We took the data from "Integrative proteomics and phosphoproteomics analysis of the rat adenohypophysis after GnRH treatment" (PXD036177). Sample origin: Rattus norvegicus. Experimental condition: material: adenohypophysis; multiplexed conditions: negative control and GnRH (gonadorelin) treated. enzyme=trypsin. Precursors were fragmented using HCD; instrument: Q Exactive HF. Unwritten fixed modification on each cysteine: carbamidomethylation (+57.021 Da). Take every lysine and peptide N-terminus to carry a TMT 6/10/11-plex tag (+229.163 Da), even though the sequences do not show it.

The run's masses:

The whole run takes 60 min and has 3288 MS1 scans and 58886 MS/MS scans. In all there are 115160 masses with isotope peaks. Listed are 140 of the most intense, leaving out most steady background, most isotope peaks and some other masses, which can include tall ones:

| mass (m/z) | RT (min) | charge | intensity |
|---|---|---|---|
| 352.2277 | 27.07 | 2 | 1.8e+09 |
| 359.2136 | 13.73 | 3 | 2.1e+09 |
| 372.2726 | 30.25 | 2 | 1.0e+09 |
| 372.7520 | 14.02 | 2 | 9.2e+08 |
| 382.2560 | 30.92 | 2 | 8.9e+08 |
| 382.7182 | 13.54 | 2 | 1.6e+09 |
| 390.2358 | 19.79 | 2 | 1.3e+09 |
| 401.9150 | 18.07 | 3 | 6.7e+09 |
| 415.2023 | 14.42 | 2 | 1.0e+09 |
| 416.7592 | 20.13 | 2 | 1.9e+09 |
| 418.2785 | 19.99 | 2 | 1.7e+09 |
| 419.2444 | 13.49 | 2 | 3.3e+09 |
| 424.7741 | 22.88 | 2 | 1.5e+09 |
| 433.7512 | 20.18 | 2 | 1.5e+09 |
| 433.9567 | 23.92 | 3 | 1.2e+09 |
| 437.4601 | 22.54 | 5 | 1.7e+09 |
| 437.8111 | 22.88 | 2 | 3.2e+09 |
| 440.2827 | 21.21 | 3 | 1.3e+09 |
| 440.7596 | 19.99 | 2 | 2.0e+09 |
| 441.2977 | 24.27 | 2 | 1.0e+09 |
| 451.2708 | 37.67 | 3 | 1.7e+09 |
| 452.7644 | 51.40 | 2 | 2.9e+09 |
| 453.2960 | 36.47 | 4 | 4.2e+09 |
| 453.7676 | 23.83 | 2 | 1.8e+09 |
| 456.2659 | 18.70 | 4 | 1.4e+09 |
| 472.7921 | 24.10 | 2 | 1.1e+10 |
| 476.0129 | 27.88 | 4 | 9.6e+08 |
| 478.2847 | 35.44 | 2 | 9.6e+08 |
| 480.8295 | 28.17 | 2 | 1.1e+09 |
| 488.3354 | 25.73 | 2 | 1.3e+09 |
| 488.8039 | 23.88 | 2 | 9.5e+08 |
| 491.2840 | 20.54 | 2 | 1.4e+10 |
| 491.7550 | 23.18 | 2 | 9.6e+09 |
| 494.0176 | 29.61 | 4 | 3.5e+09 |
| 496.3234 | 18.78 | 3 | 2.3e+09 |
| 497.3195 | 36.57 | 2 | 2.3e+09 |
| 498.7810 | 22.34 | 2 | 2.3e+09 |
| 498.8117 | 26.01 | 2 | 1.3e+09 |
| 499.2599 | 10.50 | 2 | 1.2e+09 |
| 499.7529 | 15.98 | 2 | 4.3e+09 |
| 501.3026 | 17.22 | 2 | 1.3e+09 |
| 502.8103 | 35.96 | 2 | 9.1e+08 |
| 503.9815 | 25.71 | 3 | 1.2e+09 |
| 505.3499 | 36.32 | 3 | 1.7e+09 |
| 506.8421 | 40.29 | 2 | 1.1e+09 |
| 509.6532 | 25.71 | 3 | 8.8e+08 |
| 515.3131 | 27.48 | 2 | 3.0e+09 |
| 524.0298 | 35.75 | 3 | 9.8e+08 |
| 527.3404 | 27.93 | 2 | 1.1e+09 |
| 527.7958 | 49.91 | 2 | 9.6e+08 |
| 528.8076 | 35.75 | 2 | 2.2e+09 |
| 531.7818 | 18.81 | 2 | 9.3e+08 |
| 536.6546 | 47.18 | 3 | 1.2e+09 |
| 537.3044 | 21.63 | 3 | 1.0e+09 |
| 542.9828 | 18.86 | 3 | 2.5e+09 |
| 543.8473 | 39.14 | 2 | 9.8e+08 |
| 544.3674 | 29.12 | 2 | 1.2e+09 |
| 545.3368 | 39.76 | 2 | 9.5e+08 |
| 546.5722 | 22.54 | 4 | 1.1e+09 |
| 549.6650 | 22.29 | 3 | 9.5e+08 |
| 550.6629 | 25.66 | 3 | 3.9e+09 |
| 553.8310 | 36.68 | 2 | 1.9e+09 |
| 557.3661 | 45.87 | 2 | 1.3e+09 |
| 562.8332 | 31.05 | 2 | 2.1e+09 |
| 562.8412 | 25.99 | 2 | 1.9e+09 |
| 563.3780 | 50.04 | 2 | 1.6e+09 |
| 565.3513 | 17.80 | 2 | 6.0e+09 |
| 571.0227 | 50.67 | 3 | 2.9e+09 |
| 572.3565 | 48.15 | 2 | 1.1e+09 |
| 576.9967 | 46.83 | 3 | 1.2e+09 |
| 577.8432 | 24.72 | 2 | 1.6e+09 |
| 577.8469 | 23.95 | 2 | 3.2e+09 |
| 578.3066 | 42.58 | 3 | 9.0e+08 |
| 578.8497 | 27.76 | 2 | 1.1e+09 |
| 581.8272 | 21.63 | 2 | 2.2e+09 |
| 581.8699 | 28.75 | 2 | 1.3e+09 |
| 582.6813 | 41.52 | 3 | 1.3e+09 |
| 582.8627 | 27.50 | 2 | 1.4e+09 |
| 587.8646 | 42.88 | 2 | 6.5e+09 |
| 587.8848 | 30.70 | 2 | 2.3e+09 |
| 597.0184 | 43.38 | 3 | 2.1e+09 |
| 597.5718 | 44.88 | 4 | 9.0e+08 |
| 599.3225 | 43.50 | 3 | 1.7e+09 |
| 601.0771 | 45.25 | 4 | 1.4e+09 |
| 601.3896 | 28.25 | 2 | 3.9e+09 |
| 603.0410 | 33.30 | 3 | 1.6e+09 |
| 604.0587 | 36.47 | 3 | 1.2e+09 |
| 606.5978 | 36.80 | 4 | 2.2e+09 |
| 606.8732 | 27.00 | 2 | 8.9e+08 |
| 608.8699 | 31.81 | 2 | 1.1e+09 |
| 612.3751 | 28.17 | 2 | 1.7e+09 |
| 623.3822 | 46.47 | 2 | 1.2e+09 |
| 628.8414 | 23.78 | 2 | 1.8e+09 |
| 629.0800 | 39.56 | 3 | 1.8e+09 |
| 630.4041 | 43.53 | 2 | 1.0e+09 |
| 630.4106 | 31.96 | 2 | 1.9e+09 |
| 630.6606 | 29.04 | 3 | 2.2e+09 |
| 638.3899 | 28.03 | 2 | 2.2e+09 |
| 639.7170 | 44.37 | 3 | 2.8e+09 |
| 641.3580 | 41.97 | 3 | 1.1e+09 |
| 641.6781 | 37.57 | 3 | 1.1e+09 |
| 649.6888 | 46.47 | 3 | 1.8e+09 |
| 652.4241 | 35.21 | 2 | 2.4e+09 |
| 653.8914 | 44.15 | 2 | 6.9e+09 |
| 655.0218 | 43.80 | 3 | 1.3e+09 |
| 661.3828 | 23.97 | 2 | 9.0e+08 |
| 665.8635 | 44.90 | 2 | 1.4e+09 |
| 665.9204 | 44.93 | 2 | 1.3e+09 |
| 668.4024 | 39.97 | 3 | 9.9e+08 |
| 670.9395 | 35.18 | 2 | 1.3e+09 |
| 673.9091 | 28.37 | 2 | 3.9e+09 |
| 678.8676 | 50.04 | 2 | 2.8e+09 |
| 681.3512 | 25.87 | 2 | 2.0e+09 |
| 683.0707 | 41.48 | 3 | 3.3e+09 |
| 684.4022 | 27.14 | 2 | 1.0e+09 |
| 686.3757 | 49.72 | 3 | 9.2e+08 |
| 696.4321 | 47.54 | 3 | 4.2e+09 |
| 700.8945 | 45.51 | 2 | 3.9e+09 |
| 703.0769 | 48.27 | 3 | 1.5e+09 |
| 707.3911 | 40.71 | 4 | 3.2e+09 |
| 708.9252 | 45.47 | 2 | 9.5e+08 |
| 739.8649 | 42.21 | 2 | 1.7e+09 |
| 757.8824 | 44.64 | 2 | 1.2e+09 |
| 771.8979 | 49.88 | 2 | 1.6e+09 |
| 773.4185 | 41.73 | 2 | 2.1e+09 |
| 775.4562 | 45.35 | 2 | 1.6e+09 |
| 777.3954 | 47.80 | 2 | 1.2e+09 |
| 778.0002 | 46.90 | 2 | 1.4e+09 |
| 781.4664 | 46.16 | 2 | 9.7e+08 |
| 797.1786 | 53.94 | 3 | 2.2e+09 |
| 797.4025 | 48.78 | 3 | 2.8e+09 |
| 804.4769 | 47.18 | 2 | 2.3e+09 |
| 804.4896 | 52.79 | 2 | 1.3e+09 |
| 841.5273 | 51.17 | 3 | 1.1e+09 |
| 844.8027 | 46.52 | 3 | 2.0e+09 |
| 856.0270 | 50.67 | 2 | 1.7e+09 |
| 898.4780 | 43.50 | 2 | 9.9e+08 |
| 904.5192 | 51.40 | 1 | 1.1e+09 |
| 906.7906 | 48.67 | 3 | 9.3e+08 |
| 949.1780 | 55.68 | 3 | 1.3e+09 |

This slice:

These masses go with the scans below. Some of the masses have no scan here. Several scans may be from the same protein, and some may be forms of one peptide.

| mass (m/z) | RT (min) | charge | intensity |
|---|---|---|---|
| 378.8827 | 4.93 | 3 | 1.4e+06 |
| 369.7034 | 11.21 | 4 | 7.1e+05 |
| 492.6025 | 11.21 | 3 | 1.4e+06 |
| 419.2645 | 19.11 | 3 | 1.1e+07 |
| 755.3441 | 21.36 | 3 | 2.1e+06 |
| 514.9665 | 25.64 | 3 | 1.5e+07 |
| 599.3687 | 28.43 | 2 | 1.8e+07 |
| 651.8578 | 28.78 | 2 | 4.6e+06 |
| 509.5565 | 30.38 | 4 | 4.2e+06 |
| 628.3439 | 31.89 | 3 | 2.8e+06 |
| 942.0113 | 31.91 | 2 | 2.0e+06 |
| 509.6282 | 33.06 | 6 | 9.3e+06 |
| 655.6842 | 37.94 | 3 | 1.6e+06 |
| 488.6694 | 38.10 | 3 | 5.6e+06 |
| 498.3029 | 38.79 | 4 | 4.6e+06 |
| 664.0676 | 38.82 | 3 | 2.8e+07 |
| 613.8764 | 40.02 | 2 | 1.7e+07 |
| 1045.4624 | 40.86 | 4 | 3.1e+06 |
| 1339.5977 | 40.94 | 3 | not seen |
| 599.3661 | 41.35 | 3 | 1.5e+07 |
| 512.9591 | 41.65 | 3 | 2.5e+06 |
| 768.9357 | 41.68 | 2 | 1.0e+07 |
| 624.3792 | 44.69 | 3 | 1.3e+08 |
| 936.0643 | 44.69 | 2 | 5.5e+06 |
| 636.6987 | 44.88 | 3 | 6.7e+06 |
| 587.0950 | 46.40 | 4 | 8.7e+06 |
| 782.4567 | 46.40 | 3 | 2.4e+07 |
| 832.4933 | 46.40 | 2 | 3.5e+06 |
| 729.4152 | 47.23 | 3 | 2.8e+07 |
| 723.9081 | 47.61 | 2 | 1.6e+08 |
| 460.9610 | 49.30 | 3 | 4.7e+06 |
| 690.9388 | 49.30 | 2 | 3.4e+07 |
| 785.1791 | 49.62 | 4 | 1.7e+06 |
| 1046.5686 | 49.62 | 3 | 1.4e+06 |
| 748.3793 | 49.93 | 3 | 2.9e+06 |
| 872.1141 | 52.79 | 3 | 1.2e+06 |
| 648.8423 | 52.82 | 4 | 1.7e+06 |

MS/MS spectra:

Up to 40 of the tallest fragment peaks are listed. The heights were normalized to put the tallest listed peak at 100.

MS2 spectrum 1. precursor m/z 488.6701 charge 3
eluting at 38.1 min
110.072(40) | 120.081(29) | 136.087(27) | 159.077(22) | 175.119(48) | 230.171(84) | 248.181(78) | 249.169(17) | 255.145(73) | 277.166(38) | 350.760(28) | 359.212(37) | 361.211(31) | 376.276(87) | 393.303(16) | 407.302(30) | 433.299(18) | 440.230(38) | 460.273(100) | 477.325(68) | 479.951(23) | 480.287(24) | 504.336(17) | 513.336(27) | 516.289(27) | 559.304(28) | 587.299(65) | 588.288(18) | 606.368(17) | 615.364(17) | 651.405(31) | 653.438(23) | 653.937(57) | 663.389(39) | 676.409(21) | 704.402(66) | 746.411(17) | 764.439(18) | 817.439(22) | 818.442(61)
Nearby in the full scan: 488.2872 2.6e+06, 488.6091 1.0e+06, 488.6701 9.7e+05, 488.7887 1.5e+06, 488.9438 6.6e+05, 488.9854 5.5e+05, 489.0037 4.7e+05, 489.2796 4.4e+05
Matched peaks: 376.276 = y_1 +K, 651.405 = y_4 +GAF, 350.760 = b_2^2 +KI, 407.302 = b_3^2 +I, 120.081 = immonium F, 230.171 = tag ion
Best hit: KIIGAFK (0.90)

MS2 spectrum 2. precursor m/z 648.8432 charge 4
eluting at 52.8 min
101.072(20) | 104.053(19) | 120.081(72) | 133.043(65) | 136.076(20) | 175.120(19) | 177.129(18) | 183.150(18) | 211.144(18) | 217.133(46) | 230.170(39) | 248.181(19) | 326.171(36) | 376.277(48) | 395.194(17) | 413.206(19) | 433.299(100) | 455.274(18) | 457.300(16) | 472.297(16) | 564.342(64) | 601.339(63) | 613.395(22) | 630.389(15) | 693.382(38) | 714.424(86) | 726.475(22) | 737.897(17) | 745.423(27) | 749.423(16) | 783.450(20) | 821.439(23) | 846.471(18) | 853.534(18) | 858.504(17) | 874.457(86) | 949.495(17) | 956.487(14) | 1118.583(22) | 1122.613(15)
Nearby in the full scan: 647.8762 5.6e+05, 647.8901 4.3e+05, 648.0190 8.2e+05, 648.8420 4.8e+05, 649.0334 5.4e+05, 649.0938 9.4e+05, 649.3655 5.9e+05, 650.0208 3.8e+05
Matched peaks: 376.277 = y_1 +K, 433.299 = y_2 +G, 564.342 = y_3 +M, 693.382 = y_4 +E, 821.439 = y_5 +Q, 949.495 = y_6 +Q, 737.897 = y_11^2, 472.297 = b_2 +LE, 601.339 = b_3 +E, 714.424 = b_4 +L, 874.457 = b_5 +C, 1118.583 = b_7 +PF, 183.150 = int. PL-CO, 211.144 = int. PL, 326.171 = int. PLD, 413.206 = int. PLDS, 101.072 = immonium Q, 104.053 = immonium M, 120.081 = immonium F, 133.043 = immonium C(cam), 230.170 = tag ion
Best hit: LEELCPFPLDSLQQEMGK (0.99)

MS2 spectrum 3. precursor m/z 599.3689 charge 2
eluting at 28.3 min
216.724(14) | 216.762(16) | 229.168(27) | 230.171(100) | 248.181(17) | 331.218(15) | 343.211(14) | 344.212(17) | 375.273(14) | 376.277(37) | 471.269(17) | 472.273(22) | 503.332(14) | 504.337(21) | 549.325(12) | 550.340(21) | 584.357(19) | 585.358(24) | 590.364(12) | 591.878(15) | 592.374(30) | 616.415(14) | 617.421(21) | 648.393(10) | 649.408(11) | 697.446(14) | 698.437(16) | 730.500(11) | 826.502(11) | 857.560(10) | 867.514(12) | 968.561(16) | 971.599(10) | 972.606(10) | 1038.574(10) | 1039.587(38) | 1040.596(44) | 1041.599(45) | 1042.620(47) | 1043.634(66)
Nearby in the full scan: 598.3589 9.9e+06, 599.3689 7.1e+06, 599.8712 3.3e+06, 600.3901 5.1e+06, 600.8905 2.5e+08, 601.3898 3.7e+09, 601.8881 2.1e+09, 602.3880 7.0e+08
Matched peaks: 376.277 = y_1 +K, 550.340 = y_3 +SS, 649.408 = y_4 +V, 867.514 = y_6 +FA, 331.218 = b_1 +T, 549.325 = b_3 +FA, 648.393 = b_4 +V, 590.364 = parent-H2O^2, 230.171 = tag ion
Best hit: TFAVSSK (0.90)

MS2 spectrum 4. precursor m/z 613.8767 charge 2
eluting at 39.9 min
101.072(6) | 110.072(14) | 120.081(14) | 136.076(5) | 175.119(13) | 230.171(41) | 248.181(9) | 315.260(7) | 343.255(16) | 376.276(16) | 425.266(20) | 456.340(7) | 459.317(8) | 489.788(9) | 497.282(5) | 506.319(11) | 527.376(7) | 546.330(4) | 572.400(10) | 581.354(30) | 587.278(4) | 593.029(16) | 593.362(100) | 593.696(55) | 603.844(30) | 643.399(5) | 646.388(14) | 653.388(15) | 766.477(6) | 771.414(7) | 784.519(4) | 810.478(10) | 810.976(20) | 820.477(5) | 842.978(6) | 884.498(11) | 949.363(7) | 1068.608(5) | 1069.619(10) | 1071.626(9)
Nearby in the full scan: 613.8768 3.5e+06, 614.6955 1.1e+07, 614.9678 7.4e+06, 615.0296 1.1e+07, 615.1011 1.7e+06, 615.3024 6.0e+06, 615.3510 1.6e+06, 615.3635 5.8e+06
Matched peaks: 175.119 = y_1 +R, 771.414 = y_9, 884.498 = y_10 +L, 343.255 = b_1 +L, 456.340 = b_2 +L, 527.376 = b_3 +A, 784.519 = b_6 +LSG, 315.260 = a_1, 230.171 = tag ion
Best hit: LLALSGPGGGR (0.90)

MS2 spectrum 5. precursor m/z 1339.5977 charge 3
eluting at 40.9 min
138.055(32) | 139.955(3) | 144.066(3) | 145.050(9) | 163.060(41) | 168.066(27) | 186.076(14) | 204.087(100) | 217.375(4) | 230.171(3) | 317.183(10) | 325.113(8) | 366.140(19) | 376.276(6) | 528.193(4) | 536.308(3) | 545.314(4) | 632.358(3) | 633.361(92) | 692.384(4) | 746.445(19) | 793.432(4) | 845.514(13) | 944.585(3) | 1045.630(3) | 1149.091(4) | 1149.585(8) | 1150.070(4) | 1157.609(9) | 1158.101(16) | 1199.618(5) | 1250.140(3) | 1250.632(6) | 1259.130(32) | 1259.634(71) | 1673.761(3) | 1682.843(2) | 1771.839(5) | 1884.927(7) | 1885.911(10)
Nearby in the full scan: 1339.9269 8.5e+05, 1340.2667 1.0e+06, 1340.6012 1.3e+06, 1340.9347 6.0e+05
Matched peaks: none made
Best hit: unassigned

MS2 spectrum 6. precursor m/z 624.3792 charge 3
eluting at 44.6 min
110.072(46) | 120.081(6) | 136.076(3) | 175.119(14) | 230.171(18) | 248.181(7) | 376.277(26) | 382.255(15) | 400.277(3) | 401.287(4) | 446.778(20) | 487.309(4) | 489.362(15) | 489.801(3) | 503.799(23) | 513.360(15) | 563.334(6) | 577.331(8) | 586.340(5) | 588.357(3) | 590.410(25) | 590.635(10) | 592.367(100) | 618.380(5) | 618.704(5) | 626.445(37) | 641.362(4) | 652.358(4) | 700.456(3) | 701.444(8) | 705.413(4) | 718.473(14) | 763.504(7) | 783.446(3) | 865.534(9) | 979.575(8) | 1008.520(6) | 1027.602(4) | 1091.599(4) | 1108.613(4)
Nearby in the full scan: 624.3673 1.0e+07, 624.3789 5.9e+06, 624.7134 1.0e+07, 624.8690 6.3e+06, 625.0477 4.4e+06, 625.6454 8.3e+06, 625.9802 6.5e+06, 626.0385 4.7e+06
Matched peaks: 376.277 = y_1 +K, 489.362 = y_2 +L, 590.410 = y_3 +T, 718.473 = y_4 +Q, 865.534 = y_5 +F, 979.575 = y_6 +N, 1108.613 = y_7 +E, 400.277 = b_2 +IG, 513.360 = b_3 +I, 626.445 = b_4 +L, 763.504 = b_5 +H, 382.255 = b_5^2, 446.778 = b_6^2 +E, 503.799 = b_7^2 +N, 577.331 = b_8^2 +F, 641.362 = b_9^2 +Q, 700.456 = y_4-H2O, 701.444 = y_4-NH3, 1091.599 = y_7-NH3, 618.380 = parent-H2O^3, 618.704 = parent-NH3^3, 110.072 = immonium H, 120.081 = immonium F, 230.171 = tag ion
Best hit: IGILHENFQTLK (0.99)

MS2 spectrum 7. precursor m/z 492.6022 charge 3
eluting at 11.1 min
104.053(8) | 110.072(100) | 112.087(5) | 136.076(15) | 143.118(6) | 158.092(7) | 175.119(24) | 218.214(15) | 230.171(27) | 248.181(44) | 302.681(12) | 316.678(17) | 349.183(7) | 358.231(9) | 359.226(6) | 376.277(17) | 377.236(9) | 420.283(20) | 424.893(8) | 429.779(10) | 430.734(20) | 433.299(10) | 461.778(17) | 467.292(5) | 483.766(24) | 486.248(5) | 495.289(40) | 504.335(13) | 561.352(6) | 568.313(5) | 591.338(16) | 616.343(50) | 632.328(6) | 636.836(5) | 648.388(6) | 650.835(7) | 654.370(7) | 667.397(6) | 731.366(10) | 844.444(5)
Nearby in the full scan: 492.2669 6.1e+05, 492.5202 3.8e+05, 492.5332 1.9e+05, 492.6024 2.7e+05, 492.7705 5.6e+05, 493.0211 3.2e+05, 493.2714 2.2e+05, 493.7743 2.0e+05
Matched peaks: 175.119 = y_1 +R, 616.343 = y_6, 731.366 = y_7 +D, 358.231 = b_1 +Q, 495.289 = b_2 +H, 316.678 = b_3^2 +H, 430.734 = b_5^2 +LD, 158.092 = y_1-NH3, 467.292 = a_2, 110.072 = immonium H, 112.087 = immonium R-NH3, 230.171 = tag ion
Best hit: QHHLDPSSAVR (0.99)

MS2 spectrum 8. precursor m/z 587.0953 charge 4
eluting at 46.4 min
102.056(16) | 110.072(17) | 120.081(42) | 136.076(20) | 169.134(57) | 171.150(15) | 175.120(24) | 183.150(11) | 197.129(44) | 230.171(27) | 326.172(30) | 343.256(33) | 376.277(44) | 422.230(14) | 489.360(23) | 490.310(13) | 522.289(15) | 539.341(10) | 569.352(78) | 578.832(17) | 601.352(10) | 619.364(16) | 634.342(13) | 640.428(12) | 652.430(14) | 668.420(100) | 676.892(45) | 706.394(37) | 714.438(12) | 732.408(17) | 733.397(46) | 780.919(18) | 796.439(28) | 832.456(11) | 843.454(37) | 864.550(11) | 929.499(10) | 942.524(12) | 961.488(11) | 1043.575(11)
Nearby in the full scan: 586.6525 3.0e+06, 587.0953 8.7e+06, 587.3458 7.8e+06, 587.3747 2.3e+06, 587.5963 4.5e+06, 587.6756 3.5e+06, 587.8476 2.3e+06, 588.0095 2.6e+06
Matched peaks: 376.277 = y_1 +K, 619.364 = y_3 +EN, 706.394 = y_4 +S, 843.454 = y_5 +H, 422.230 = y_5^2, 942.524 = y_6 +V, 1043.575 = y_7 +T, 522.289 = y_7^2, 578.832 = y_8^2 +L, 676.892 = y_10^2 +PV, 343.256 = b_1 +L, 569.352 = b_3 +PE, 668.420 = b_4 +V, 864.550 = b_6 +PV, 601.352 = y_3-H2O, 732.408 = y_11-H2O^2, 640.428 = a_4, 169.134 = int. VP-CO, 197.129 = int. VP, 326.172 = int. PEV, 102.056 = immonium E, 110.072 = immonium H, 230.171 = tag ion
Best hit: LPEVPVEPVLTVHSENK (0.99)

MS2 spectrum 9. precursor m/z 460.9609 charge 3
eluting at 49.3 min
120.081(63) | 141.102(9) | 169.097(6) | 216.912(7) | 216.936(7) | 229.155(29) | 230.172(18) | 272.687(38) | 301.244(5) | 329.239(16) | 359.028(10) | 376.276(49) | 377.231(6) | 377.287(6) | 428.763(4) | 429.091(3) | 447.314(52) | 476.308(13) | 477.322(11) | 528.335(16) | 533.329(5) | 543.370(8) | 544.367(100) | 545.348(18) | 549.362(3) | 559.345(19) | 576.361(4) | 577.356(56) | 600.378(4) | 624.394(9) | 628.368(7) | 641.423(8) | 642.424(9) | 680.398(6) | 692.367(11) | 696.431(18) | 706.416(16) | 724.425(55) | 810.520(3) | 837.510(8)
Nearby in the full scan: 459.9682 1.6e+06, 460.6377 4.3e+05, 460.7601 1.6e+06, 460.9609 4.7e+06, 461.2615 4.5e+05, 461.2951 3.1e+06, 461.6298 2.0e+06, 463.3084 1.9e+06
Matched peaks: 376.276 = y_1 +K, 447.314 = y_2 +A, 544.367 = y_3 +P, 272.687 = y_3^2, 329.239 = b_1 +V, 476.308 = b_2 +F, 577.356 = b_3 +T, 724.425 = b_4 +F, 837.510 = b_5 +L, 559.345 = b_3-H2O, 706.416 = b_4-H2O, 301.244 = a_1, 549.362 = a_3, 696.431 = a_4, 141.102 = int. PA-CO, 169.097 = int. PA, 120.081 = immonium F, 230.172 = tag ion
Best hit: VFTFLPAK (0.99)

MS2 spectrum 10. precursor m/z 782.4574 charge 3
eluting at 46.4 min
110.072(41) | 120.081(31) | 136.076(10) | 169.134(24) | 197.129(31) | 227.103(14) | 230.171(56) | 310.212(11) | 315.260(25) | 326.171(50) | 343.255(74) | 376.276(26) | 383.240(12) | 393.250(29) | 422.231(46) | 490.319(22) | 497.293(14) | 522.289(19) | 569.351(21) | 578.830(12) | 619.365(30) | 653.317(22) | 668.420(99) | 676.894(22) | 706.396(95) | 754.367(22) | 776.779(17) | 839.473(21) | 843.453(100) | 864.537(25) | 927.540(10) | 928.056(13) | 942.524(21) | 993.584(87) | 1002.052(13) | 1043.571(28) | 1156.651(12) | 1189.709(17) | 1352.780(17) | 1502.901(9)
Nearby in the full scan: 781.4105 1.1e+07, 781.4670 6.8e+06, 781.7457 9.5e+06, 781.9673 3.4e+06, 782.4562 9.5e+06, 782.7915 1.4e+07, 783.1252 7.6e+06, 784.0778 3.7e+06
Same neutral mass as scan 8, in a different charge state and at about the same time. The peaks in common include scan 8's y_4, y_5, y_5^2, y_6, y_7, y_7^2, y_8^2 and y_10^2.
Matched peaks: 376.276 = y_1 +K, 490.319 = y_2 +N, 619.365 = y_3 +E, 706.396 = y_4 +S, 843.453 = y_5 +H, 422.231 = y_5^2, 942.524 = y_6 +V, 1043.571 = y_7 +T, 522.289 = y_7^2, 1156.651 = y_8 +L, 578.830 = y_8^2, 1352.780 = y_10 +PV, 676.894 = y_10^2, 839.473 = y_13^2 +PVE, 1002.052 = y_16^2 +PEV, 343.255 = b_1 +L, 569.351 = b_3 +PE, 668.420 = b_4 +V, 864.537 = b_6 +PV, 993.584 = b_7 +E, 1189.709 = b_9 +PV, 1502.901 = b_12 +LTV, 315.260 = a_1, 776.779 = parent-NH3^3, 169.134 = int. VP-CO, 197.129 = int. VP, 227.103 = int. PE, 310.212 = int. PVL, 326.171 = int. PEV, 110.072 = immonium H, 230.171 = tag ion
Best hit: LPEVPVEPVLTVHSENK (0.99)

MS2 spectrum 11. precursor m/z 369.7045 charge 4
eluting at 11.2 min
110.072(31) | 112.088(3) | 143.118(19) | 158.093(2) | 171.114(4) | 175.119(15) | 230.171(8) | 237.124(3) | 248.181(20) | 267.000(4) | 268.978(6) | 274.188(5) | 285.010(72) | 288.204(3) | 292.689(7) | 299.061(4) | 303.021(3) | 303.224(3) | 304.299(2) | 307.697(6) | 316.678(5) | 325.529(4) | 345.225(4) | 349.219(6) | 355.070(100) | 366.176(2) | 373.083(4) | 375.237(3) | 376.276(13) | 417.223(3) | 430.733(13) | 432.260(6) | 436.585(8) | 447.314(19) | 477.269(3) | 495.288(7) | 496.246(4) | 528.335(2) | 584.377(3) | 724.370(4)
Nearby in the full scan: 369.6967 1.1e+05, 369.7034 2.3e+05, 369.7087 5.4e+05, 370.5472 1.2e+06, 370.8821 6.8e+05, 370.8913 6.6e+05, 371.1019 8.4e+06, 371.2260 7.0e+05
The same neutral mass as scan 7, in a different charge state and at about the same time. Shared peaks include that scan's b_2, b_3^2, b_5^2 and y_1.
Matched peaks: 175.119 = y_1 +R, 274.188 = y_2 +V, 345.225 = y_3 +A, 432.260 = y_4 +S, 495.288 = b_2 +QH, 316.678 = b_3^2 +H, 430.733 = b_5^2 +LD, 158.093 = y_1-NH3, 366.176 = int. HLD, 110.072 = immonium H, 112.088 = immonium R-NH3, 230.171 = tag ion
Best hit: QHHLDPSSAVR (0.99)

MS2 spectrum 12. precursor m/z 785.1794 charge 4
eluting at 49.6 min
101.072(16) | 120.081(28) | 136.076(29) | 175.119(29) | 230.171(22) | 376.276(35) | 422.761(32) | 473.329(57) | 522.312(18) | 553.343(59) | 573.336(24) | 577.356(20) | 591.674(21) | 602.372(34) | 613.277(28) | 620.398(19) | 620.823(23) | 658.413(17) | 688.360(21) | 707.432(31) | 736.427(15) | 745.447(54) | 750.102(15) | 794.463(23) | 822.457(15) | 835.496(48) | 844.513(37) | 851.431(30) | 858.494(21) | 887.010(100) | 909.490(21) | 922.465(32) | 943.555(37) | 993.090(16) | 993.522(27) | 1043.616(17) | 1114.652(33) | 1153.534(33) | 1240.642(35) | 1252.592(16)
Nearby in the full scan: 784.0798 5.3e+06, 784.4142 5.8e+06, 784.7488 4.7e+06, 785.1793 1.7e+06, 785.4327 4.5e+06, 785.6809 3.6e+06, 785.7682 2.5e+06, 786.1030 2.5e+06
Matched peaks: 175.119 = y_1 +R, 573.336 = y_5, 688.360 = y_6 +D, 851.431 = y_7 +Y, 922.465 = y_8 +A, 1153.534 = y_10 +CA, 1252.592 = y_11 +V, 553.343 = b_5^2, 658.413 = b_7^2 +PI, 794.463 = b_11^2, 858.494 = b_12^2 +Q, 887.010 = b_13^2 +G, 943.555 = b_14^2 +I, 993.090 = b_15^2 +V, 101.072 = immonium Q, 136.076 = immonium Y, 230.171 = tag ion
Best hit: YQNLKPIGSGAQGIVCAAYDAVLDR (0.99)

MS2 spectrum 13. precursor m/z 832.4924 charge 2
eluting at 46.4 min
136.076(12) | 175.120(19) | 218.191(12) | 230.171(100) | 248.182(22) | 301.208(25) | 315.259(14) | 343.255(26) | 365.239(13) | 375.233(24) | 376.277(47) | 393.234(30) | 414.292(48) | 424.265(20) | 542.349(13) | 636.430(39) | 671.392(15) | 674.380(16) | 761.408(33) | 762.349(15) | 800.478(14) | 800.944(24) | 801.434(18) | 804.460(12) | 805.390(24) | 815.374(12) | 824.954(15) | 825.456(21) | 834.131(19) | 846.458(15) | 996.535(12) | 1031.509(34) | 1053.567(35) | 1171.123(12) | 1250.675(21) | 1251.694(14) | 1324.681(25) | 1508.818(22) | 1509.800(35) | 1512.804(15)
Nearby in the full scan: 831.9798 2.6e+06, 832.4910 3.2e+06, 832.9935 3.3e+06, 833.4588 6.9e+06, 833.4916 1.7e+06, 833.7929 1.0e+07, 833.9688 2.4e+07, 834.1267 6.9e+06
Matched peaks: 376.277 = y_1 +K, 1250.675 = y_9, 301.208 = b_1 +A, 414.292 = b_2 +L, 846.458 = b_6, 136.076 = immonium Y, 230.171 = tag ion
Best hit: ALPYGDISELK (0.90)

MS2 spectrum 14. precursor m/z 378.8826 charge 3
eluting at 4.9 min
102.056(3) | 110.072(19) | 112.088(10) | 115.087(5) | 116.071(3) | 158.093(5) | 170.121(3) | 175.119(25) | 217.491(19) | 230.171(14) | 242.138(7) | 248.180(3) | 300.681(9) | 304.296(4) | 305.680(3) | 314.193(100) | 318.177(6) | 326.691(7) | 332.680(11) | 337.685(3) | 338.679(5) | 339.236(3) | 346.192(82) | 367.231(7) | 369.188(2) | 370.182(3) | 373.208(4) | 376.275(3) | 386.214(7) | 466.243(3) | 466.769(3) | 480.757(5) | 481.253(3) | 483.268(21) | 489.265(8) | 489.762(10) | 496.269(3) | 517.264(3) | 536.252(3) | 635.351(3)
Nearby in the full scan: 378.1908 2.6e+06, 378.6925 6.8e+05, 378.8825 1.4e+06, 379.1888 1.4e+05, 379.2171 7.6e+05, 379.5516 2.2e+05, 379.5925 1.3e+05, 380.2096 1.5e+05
Matched peaks: 175.119 = y_1 +R, 386.214 = y_3 +PN, 483.268 = y_4 +P, 242.138 = y_4^2, 367.231 = b_1 +H, 496.269 = b_2 +E, 326.691 = b_3^2 +R, 480.757 = b_6^2 +PPN, 158.093 = y_1-NH3, 369.188 = y_3-NH3, 466.243 = y_4-NH3, 635.351 = b_3-NH3, 318.177 = b_3-NH3^2, 339.236 = a_1, 373.208 = parent-NH3^3, 102.056 = immonium E, 110.072 = immonium H, 112.088 = immonium R-NH3, 230.171 = tag ion
Best hit: HERPPNR (0.99)

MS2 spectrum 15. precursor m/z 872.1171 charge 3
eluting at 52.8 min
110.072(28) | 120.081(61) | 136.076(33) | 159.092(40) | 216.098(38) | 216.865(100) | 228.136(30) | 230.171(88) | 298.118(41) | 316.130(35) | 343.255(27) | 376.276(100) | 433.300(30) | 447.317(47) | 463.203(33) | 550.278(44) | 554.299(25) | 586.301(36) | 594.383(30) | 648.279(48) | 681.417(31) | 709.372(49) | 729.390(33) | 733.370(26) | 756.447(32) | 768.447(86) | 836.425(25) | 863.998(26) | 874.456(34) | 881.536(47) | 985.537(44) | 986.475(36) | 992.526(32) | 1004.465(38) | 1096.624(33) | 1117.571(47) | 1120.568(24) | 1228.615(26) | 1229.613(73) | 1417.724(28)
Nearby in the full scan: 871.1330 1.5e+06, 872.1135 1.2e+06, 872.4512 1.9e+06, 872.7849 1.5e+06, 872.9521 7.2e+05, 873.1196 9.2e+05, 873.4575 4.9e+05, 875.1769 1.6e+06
Matched peaks: 376.276 = y_1 +K, 433.300 = y_2 +G, 343.255 = b_1 +L, 874.456 = b_5, 120.081 = immonium F, 230.171 = tag ion
Best hit: LEELCPFPLDSLQQEMGK plus a sodium ion in place of a proton (+21.982 Da), site not determined (0.40)

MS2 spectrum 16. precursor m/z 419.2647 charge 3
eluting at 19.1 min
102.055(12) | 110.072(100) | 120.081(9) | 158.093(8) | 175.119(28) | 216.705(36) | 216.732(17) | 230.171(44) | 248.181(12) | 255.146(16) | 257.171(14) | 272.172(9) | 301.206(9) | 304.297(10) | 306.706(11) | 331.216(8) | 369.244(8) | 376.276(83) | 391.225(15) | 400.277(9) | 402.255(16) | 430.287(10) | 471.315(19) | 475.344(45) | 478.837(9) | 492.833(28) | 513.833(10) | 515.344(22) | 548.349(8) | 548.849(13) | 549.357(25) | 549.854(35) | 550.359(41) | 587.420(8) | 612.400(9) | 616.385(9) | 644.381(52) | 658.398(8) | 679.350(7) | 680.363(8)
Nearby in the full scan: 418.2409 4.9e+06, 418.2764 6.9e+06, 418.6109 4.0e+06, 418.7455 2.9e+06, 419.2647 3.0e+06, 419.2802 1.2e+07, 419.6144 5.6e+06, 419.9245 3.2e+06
Matched peaks: 376.276 = y_1 +K, 475.344 = y_2 +V, 612.400 = y_3 +H, 306.706 = y_3^2, 331.216 = b_1 +T, 402.255 = b_2 +A, 515.344 = b_3 +I, 644.381 = b_4 +E, 391.225 = b_5^2 +H, 616.385 = a_4, 102.055 = immonium E, 110.072 = immonium H, 230.171 = tag ion
Best hit: TAIEHVK (0.98)

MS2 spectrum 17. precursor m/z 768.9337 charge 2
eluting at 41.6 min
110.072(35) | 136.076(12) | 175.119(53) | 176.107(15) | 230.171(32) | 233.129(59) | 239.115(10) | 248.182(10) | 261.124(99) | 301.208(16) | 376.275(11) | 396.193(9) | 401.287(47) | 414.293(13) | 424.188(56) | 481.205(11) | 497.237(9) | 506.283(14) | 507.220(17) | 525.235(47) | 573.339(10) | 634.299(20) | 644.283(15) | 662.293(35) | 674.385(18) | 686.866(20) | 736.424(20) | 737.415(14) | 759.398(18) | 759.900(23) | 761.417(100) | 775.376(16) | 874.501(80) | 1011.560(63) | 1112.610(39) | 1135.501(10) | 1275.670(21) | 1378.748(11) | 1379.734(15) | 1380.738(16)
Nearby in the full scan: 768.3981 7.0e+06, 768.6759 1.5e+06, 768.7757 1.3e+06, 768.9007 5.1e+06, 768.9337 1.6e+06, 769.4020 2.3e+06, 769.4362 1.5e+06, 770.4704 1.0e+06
Matched peaks: 175.119 = y_1 +R, 301.208 = b_1 +A, 414.293 = b_2 +L, 497.237 = y_8-NH3^2, 136.076 = immonium Y, 230.171 = tag ion
Best hit: ALIESYQNLTR (0.90)

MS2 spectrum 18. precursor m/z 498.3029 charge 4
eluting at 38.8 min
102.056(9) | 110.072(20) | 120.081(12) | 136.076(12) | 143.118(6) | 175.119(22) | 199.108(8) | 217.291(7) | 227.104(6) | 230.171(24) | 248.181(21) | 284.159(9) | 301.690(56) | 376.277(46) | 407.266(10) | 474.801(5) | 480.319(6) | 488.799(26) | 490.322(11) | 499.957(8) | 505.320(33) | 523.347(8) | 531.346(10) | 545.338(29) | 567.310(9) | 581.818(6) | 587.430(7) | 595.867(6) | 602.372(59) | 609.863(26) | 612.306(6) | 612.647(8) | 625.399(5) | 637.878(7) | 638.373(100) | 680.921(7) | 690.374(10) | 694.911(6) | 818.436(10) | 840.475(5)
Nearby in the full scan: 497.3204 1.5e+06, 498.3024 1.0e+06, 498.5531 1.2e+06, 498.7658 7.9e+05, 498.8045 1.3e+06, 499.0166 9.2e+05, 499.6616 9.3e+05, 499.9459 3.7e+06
Matched peaks: 376.277 = y_1 +K, 505.320 = y_2 +E, 602.372 = y_3 +P, 301.690 = y_3^2, 587.430 = b_1 +K, 407.266 = b_3^2 +PE, 488.799 = b_4^2 +Y, 545.338 = b_5^2 +L, 609.863 = b_6^2 +E, 638.373 = b_7^2 +G, 694.911 = b_8^2 +L, 199.108 = int. PE-CO, 227.104 = int. PE, 102.056 = immonium E, 136.076 = immonium Y, 230.171 = tag ion
Best hit: KPEYLEGLPEK (0.99)

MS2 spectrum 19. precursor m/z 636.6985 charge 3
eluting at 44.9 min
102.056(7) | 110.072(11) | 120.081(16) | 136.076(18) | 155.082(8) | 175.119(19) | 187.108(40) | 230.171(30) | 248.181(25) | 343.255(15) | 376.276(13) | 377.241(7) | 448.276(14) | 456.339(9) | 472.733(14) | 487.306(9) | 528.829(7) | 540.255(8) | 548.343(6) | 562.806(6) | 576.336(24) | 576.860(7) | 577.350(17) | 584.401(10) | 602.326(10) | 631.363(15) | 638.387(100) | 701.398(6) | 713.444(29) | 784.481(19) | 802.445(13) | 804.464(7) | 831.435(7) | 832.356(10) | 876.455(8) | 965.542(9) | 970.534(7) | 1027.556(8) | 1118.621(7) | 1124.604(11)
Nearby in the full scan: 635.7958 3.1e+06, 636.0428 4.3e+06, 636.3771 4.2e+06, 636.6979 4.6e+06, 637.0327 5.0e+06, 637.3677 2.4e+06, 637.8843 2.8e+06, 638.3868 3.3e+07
Matched peaks: 175.119 = y_1 +R, 487.306 = y_4 +ALQ, 602.326 = y_5 +D, 701.398 = y_6 +V, 802.445 = y_7 +T, 970.534 = y_9 +PA, 1027.556 = y_10 +G, 1124.604 = y_11 +P, 562.806 = y_11^2, 343.255 = b_1 +L, 456.339 = b_2 +L, 584.401 = b_3 +Q, 713.444 = b_4 +E, 784.481 = b_5 +A, 102.056 = immonium E, 230.171 = tag ion
Best hit: LLQEAPGPATVDALQR (0.99)

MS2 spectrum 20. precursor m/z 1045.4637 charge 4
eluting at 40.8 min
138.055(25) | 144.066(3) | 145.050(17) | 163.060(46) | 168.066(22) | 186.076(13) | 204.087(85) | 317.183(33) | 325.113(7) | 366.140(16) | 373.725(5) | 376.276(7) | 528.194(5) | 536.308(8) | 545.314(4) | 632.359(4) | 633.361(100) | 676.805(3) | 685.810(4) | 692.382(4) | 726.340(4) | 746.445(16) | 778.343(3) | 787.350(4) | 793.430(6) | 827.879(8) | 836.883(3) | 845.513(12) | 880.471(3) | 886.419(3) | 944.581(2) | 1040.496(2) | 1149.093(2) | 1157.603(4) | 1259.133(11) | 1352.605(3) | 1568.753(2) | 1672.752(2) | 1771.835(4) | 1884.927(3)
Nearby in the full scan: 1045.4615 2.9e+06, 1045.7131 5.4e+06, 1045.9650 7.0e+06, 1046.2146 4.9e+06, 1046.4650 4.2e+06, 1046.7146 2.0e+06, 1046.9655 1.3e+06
Matched peaks: 376.276 = y_1 +K, 536.308 = y_2 +C, 633.361 = y_3 +P, 317.183 = y_3^2, 746.445 = y_4 +I, 373.725 = y_4^2, 845.513 = y_5 +V, 944.581 = y_6 +V, 545.314 = b_3 +SVE, 692.382 = b_4 +F, 793.430 = b_5 +T, 1040.496 = b_7 +SC, 1568.753 = b_12, 1352.605 = b_10-H2O, 138.055 = HexNAc fragment oxonium, 144.066 = HexNAc fragment oxonium, 168.066 = HexNAc-2H2O oxonium, 186.076 = HexNAc-H2O oxonium, 204.087 = HexNAc oxonium, 366.140 = HexHexNAc oxonium, 528.194 = Hex2HexNAc oxonium, 1157.603 = Y0^2, 1259.133 = Y1^2
Best hit: SVEFTSCN(+1864.63)DTVVIPCK (0.90)

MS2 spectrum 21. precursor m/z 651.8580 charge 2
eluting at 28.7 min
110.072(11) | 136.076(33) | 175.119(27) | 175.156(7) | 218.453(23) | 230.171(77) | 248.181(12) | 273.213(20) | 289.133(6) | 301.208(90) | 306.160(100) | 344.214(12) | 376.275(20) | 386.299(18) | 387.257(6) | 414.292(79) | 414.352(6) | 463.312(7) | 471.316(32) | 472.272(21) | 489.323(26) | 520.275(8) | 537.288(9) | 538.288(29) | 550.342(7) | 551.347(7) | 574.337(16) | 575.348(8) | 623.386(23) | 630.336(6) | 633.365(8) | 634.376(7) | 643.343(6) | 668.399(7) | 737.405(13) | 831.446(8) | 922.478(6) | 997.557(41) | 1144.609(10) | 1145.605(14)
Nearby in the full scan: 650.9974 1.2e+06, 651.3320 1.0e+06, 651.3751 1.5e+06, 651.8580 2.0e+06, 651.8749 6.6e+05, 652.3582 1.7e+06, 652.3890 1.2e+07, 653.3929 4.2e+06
Matched peaks: 175.119 = y_1 +R, 306.160 = y_2 +M, 831.446 = y_7, 344.214 = b_1 +N, 472.272 = b_2 +Q, 668.399 = b_4 +PV, 997.557 = b_7 +TLD, 289.133 = y_2-NH3, 643.343 = parent-NH3^2, 230.171 = tag ion
Best hit: NQPVTLDMR (0.98)

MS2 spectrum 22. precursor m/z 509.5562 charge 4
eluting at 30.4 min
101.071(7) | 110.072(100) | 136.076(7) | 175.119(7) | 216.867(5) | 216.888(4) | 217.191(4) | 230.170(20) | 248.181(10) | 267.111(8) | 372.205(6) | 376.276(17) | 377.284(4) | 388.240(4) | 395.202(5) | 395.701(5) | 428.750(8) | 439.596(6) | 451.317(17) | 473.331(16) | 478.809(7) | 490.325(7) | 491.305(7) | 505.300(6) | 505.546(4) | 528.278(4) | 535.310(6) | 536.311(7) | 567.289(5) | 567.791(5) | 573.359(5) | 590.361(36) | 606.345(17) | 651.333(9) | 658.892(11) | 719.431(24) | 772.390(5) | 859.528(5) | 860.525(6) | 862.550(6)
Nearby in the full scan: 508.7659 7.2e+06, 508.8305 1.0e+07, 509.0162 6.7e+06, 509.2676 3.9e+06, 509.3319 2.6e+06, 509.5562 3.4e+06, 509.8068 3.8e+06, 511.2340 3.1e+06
Matched peaks: 376.276 = y_1 +K, 473.331 = y_2 +P, 451.317 = y_4^2 +AK, 590.361 = y_6^2 +YD, 658.892 = y_7^2 +H, 439.596 = y_7^3, 490.325 = b_2 +FL, 719.431 = b_4 +TQ, 428.750 = b_5^2 +H, 567.791 = b_7^2 +YD, 573.359 = b_3-H2O, 505.300 = parent-NH3^4, 101.071 = immonium Q, 110.072 = immonium H, 136.076 = immonium Y, 230.170 = tag ion, 505.546 = parent-NH3^4 iso1
Best hit: FLTQHYDAKPK (0.99)

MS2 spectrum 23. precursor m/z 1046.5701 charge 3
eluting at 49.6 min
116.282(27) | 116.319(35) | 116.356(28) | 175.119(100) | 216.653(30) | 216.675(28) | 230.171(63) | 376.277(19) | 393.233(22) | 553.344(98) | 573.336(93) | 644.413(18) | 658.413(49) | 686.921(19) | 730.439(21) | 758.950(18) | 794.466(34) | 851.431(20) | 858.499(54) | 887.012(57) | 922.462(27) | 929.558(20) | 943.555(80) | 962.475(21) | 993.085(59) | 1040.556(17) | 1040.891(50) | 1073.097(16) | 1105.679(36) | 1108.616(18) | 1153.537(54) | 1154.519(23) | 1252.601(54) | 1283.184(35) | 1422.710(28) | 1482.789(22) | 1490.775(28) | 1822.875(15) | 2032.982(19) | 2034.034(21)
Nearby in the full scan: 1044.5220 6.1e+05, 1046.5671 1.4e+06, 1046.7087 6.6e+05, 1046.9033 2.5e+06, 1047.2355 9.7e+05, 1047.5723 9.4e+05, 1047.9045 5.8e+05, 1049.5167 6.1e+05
The same neutral mass as scan 12, in a different charge state and at about the same time. The peaks in common include scan 12's b_14^2, b_15^2, y_1, y_5, y_7, y_8, y_10 and y_11.
Matched peaks: 175.119 = y_1 +R, 573.336 = y_5, 851.431 = y_7 +YD, 922.462 = y_8 +A, 1153.537 = y_10 +CA, 1252.601 = y_11 +V, 1422.710 = y_13 +GI, 1822.875 = y_18, 393.233 = b_1 +Y, 1105.679 = b_5, 553.344 = b_5^2, 658.413 = b_7^2 +PI, 686.921 = b_8^2 +G, 730.439 = b_9^2 +S, 758.950 = b_10^2 +G, 794.466 = b_11^2 +A, 858.499 = b_12^2 +Q, 887.012 = b_13^2 +G, 943.555 = b_14^2 +I, 993.085 = b_15^2 +V, 1073.097 = b_16^2 +C, 1108.616 = b_17^2 +A, 1283.184 = b_20^2 +AYD, 1040.556 = parent-H2O^3, 1040.891 = parent-NH3^3, 230.171 = tag ion
Best hit: YQNLKPIGSGAQGIVCAAYDAVLDR (0.99)

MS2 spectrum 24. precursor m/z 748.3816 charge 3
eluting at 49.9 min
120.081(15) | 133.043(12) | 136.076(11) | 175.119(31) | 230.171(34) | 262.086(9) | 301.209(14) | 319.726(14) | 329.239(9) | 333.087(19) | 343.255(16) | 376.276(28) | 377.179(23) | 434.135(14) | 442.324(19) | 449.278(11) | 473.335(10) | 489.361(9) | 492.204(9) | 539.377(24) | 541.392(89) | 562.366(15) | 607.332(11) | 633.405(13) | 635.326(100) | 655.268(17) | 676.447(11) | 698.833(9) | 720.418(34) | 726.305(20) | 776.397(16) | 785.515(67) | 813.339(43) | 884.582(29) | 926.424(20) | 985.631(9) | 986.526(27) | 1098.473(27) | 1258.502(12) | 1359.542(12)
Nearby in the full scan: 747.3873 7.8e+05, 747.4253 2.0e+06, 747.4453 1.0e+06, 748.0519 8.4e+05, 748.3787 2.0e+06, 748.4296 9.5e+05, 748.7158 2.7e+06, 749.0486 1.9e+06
Matched peaks: 175.119 = y_1 +R, 377.179 = y_3 +SD, 492.204 = y_4 +D, 655.268 = y_5 +Y, 726.305 = y_6 +A, 813.339 = y_7 +S, 926.424 = y_8 +L, 1098.473 = y_10 +GD, 1258.502 = y_11 +C, 1359.542 = y_12 +T, 329.239 = b_1 +V, 442.324 = b_2 +I, 541.392 = b_3 +V, 785.515 = b_5 +PF, 884.582 = b_6 +V, 985.631 = b_7 +T, 262.086 = int. TC, 333.087 = int. CGD, 434.135 = int. TCGD, 120.081 = immonium F, 133.043 = immonium C(cam), 136.076 = immonium Y, 230.171 = tag ion
Best hit: VIVPFVTCGDLSAYDSDR (0.99)

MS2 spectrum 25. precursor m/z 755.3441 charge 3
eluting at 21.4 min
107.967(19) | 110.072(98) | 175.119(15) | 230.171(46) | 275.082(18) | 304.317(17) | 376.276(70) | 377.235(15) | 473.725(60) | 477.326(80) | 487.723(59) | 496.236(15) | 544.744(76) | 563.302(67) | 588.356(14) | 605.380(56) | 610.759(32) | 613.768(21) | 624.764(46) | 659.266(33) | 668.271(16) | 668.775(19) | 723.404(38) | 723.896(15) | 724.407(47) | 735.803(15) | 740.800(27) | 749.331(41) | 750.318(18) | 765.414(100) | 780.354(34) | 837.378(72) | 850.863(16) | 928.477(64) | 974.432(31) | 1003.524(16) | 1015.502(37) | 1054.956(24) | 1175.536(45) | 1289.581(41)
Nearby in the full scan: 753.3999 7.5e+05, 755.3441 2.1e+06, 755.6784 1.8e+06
Matched peaks: 376.276 = y_1 +K, 477.326 = y_2 +T, 605.380 = y_3 +Q, 765.414 = y_4 +C, 928.477 = y_5 +Y, 1015.502 = y_6 +S, 1175.536 = y_7 +C, 1289.581 = y_8 +N, 850.863 = y_12^2, 377.235 = b_1 +F, 563.302 = b_3 +AD, 780.354 = b_5 +GC, 837.378 = b_6 +G, 974.432 = b_7 +H, 487.723 = b_7^2, 544.744 = b_8^2 +N, 624.764 = b_9^2 +C, 668.271 = b_10^2 +S, 588.356 = y_3-NH3, 659.266 = b_10-H2O^2, 740.800 = b_11-H2O^2, 749.331 = parent-NH3^3, 275.082 = int. NC, 110.072 = immonium H, 230.171 = tag ion, 668.775 = b_10^2 iso1
Best hit: FADGCGHNCSYCQTK at M+1 (0.99)

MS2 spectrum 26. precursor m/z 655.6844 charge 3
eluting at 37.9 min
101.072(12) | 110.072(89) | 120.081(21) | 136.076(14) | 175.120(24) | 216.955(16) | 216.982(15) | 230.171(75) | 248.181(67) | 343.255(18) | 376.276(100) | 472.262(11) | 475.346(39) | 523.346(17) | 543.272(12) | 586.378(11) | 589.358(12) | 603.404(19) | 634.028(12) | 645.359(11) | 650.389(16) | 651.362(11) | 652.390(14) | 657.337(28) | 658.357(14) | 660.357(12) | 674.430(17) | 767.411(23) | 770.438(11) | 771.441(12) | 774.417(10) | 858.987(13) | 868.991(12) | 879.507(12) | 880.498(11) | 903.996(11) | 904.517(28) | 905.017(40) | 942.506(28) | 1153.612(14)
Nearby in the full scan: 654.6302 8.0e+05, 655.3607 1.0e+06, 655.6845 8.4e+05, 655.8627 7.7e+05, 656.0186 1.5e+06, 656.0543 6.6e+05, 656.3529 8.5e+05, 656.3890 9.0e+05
Matched peaks: 376.276 = y_1 +K, 523.346 = y_2 +F, 652.390 = y_3 +E, 767.411 = y_4 +N(+0.98), 880.498 = y_5 +L, 543.272 = b_7^2, 657.337 = b_9^2 +LN(+0.98), 110.072 = immonium H, 120.081 = immonium F, 230.171 = tag ion
Best hit: VMITHCNLN(+0.98)EFK (0.60)

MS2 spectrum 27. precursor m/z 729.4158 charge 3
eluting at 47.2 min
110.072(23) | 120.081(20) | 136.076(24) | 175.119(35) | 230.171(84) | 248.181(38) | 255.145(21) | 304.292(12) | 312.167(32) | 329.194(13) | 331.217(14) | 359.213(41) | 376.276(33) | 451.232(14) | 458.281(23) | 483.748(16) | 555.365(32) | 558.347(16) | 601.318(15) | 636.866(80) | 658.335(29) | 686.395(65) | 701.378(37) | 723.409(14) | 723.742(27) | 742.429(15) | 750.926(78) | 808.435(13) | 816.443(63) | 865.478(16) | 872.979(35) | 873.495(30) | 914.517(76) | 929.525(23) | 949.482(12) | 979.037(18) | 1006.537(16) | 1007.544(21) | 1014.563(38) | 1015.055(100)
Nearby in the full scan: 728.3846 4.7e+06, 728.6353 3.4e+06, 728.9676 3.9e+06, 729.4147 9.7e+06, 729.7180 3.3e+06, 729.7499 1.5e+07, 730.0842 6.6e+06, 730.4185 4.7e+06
Matched peaks: 175.119 = y_1 +R, 329.194 = y_3 +GP, 555.365 = y_5 +LL, 914.517 = y_8 +MVE, 750.926 = y_11^2 +KND, 808.435 = y_12^2 +D, 359.213 = b_1 +E, 458.281 = b_2 +V, 686.395 = b_4 +LD, 636.866 = b_7^2 +KND, 816.443 = b_10^2 +MVE, 872.979 = b_11^2 +L, 929.525 = b_12^2 +L, 255.145 = y_2-NH3, 312.167 = y_3-NH3, 331.217 = a_1, 723.409 = parent-H2O^3, 723.742 = parent-NH3^3, 230.171 = tag ion
Best hit: EVLDKNDMVELLGPR (0.99)

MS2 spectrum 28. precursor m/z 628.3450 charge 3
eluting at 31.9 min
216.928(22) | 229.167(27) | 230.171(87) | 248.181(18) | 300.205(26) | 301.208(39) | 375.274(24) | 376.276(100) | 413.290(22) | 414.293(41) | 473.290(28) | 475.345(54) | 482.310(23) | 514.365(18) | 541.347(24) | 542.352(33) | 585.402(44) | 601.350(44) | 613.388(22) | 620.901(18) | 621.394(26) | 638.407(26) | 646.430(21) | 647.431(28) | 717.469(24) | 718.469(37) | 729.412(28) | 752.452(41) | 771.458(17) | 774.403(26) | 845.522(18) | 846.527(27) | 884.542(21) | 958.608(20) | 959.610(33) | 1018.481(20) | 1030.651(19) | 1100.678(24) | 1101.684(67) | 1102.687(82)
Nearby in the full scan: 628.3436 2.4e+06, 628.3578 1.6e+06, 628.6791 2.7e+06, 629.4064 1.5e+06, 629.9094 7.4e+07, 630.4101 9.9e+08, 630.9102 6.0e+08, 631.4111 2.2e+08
Matched peaks: 376.276 = y_1 +K, 475.345 = y_2 +V, 638.407 = y_3 +Y, 752.452 = y_4 +N, 473.290 = b_3 +GSV, 601.350 = b_4 +Q, 729.412 = b_5 +Q, 1018.481 = b_7 +CE, 230.171 = tag ion
Best hit: GSVQQCEINYVK (0.99)

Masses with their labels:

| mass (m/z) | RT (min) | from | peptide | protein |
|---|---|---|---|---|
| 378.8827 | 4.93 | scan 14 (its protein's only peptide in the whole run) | HERPPNR | Tp53bp2 (rests on one peptide) |
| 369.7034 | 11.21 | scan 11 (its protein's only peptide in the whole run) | QHHLDPSSAVR | Rims2 (rests on one peptide) |
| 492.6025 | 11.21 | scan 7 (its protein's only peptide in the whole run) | QHHLDPSSAVR | Rims2 (rests on one peptide) |
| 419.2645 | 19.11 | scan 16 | TAIEHVK | Mb21d2 |
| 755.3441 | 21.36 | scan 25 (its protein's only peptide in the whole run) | FADGCGHNCSYCQTK at M+1 | Rims2 (rests on one peptide) |
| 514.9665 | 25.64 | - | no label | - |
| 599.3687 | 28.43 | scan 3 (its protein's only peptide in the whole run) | TFAVSSK | Chmp2b (rests on one peptide) |
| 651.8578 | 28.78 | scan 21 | NQPVTLDMR | Mb21d2 |
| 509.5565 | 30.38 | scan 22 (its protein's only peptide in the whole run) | FLTQHYDAKPK | Ang2 (rests on one peptide) |
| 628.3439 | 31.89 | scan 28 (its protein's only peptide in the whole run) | GSVQQCEINYVK | Frg1-ps1 (rests on one peptide) |
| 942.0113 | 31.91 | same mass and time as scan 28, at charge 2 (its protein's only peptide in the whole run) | GSVQQCEINYVK | Frg1-ps1 (rests on one peptide) |
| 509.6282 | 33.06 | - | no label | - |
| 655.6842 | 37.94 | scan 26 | VMITHCNLN(+0.98)EFK (uncertain) | Galnt7, if the peptide is right |
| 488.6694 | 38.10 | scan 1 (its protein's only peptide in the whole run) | KIIGAFK | Dnah1 (rests on one peptide) |
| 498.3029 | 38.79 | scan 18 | KPEYLEGLPEK | Gstm2 |
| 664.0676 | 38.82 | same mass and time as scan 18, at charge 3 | KPEYLEGLPEK | Gstm2 |
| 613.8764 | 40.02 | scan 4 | LLALSGPGGGR | Pnn |
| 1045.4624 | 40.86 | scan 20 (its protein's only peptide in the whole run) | SVEFTSCN(+1864.63)DTVVIPCK | Cd47 (rests on one peptide) |
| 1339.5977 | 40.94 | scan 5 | no label | - |
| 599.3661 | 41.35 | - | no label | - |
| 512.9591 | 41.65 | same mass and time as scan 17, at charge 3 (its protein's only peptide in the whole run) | ALIESYQNLTR | Abi1 (rests on one peptide) |
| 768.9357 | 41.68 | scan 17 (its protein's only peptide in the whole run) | ALIESYQNLTR | Abi1 (rests on one peptide) |
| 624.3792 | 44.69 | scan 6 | IGILHENFQTLK | Dync1li1 |
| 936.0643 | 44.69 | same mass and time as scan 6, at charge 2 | IGILHENFQTLK | Dync1li1 |
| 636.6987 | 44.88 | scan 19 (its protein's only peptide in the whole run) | LLQEAPGPATVDALQR | Adaptor related protein complex 5 subunit zeta 1 (A0ABK0LWU2) (rests on one peptide) |
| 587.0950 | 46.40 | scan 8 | LPEVPVEPVLTVHSENK | Pnn |
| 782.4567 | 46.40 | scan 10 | LPEVPVEPVLTVHSENK | Pnn |
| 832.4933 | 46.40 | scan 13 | ALPYGDISELK | Galnt7 |
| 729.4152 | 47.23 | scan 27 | EVLDKNDMVELLGPR | Afg3l2 |
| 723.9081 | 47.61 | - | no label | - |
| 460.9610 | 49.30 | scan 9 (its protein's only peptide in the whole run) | VFTFLPAK | Fbxo22 (rests on one peptide) |
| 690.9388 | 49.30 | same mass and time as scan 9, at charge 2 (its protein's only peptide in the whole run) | VFTFLPAK | Fbxo22 (rests on one peptide) |
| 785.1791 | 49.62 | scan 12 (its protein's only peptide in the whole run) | YQNLKPIGSGAQGIVCAAYDAVLDR | Mapk10 (rests on one peptide) |
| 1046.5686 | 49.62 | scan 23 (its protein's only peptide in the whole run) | YQNLKPIGSGAQGIVCAAYDAVLDR | Mapk10 (rests on one peptide) |
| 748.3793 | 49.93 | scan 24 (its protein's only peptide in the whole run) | VIVPFVTCGDLSAYDSDR | Ftsj1 (rests on one peptide) |
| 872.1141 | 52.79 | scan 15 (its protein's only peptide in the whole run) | LEELCPFPLDSLQQEMGK + a sodium ion in place of a proton (+21.982 Da) (site open) (only a guess) | Dhtkd1, if the peptide is right (rests on one peptide) |
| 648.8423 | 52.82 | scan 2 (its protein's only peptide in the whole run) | LEELCPFPLDSLQQEMGK | Dhtkd1 (rests on one peptide) |

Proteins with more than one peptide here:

- Scans 4, 8 and 10: 2 peptides of Pinin (Pnn, D3ZAY8). These scans cover residues 44-54 and 549-565 of its 729 residues.
- Scans 7, 11 and 25: 2 peptides of Regulating synaptic membrane exocytosis protein 2 (Rims2, Q9JIS1). These scans cover residues 100-114 and 457-467 of its 1555 residues.
- Scans 16 and 21: 2 peptides of Nucleotidyltransferase MB21D2 (Mb21d2, D4ACS3). These scans cover residues 131-139 and 413-419 of its 491 residues.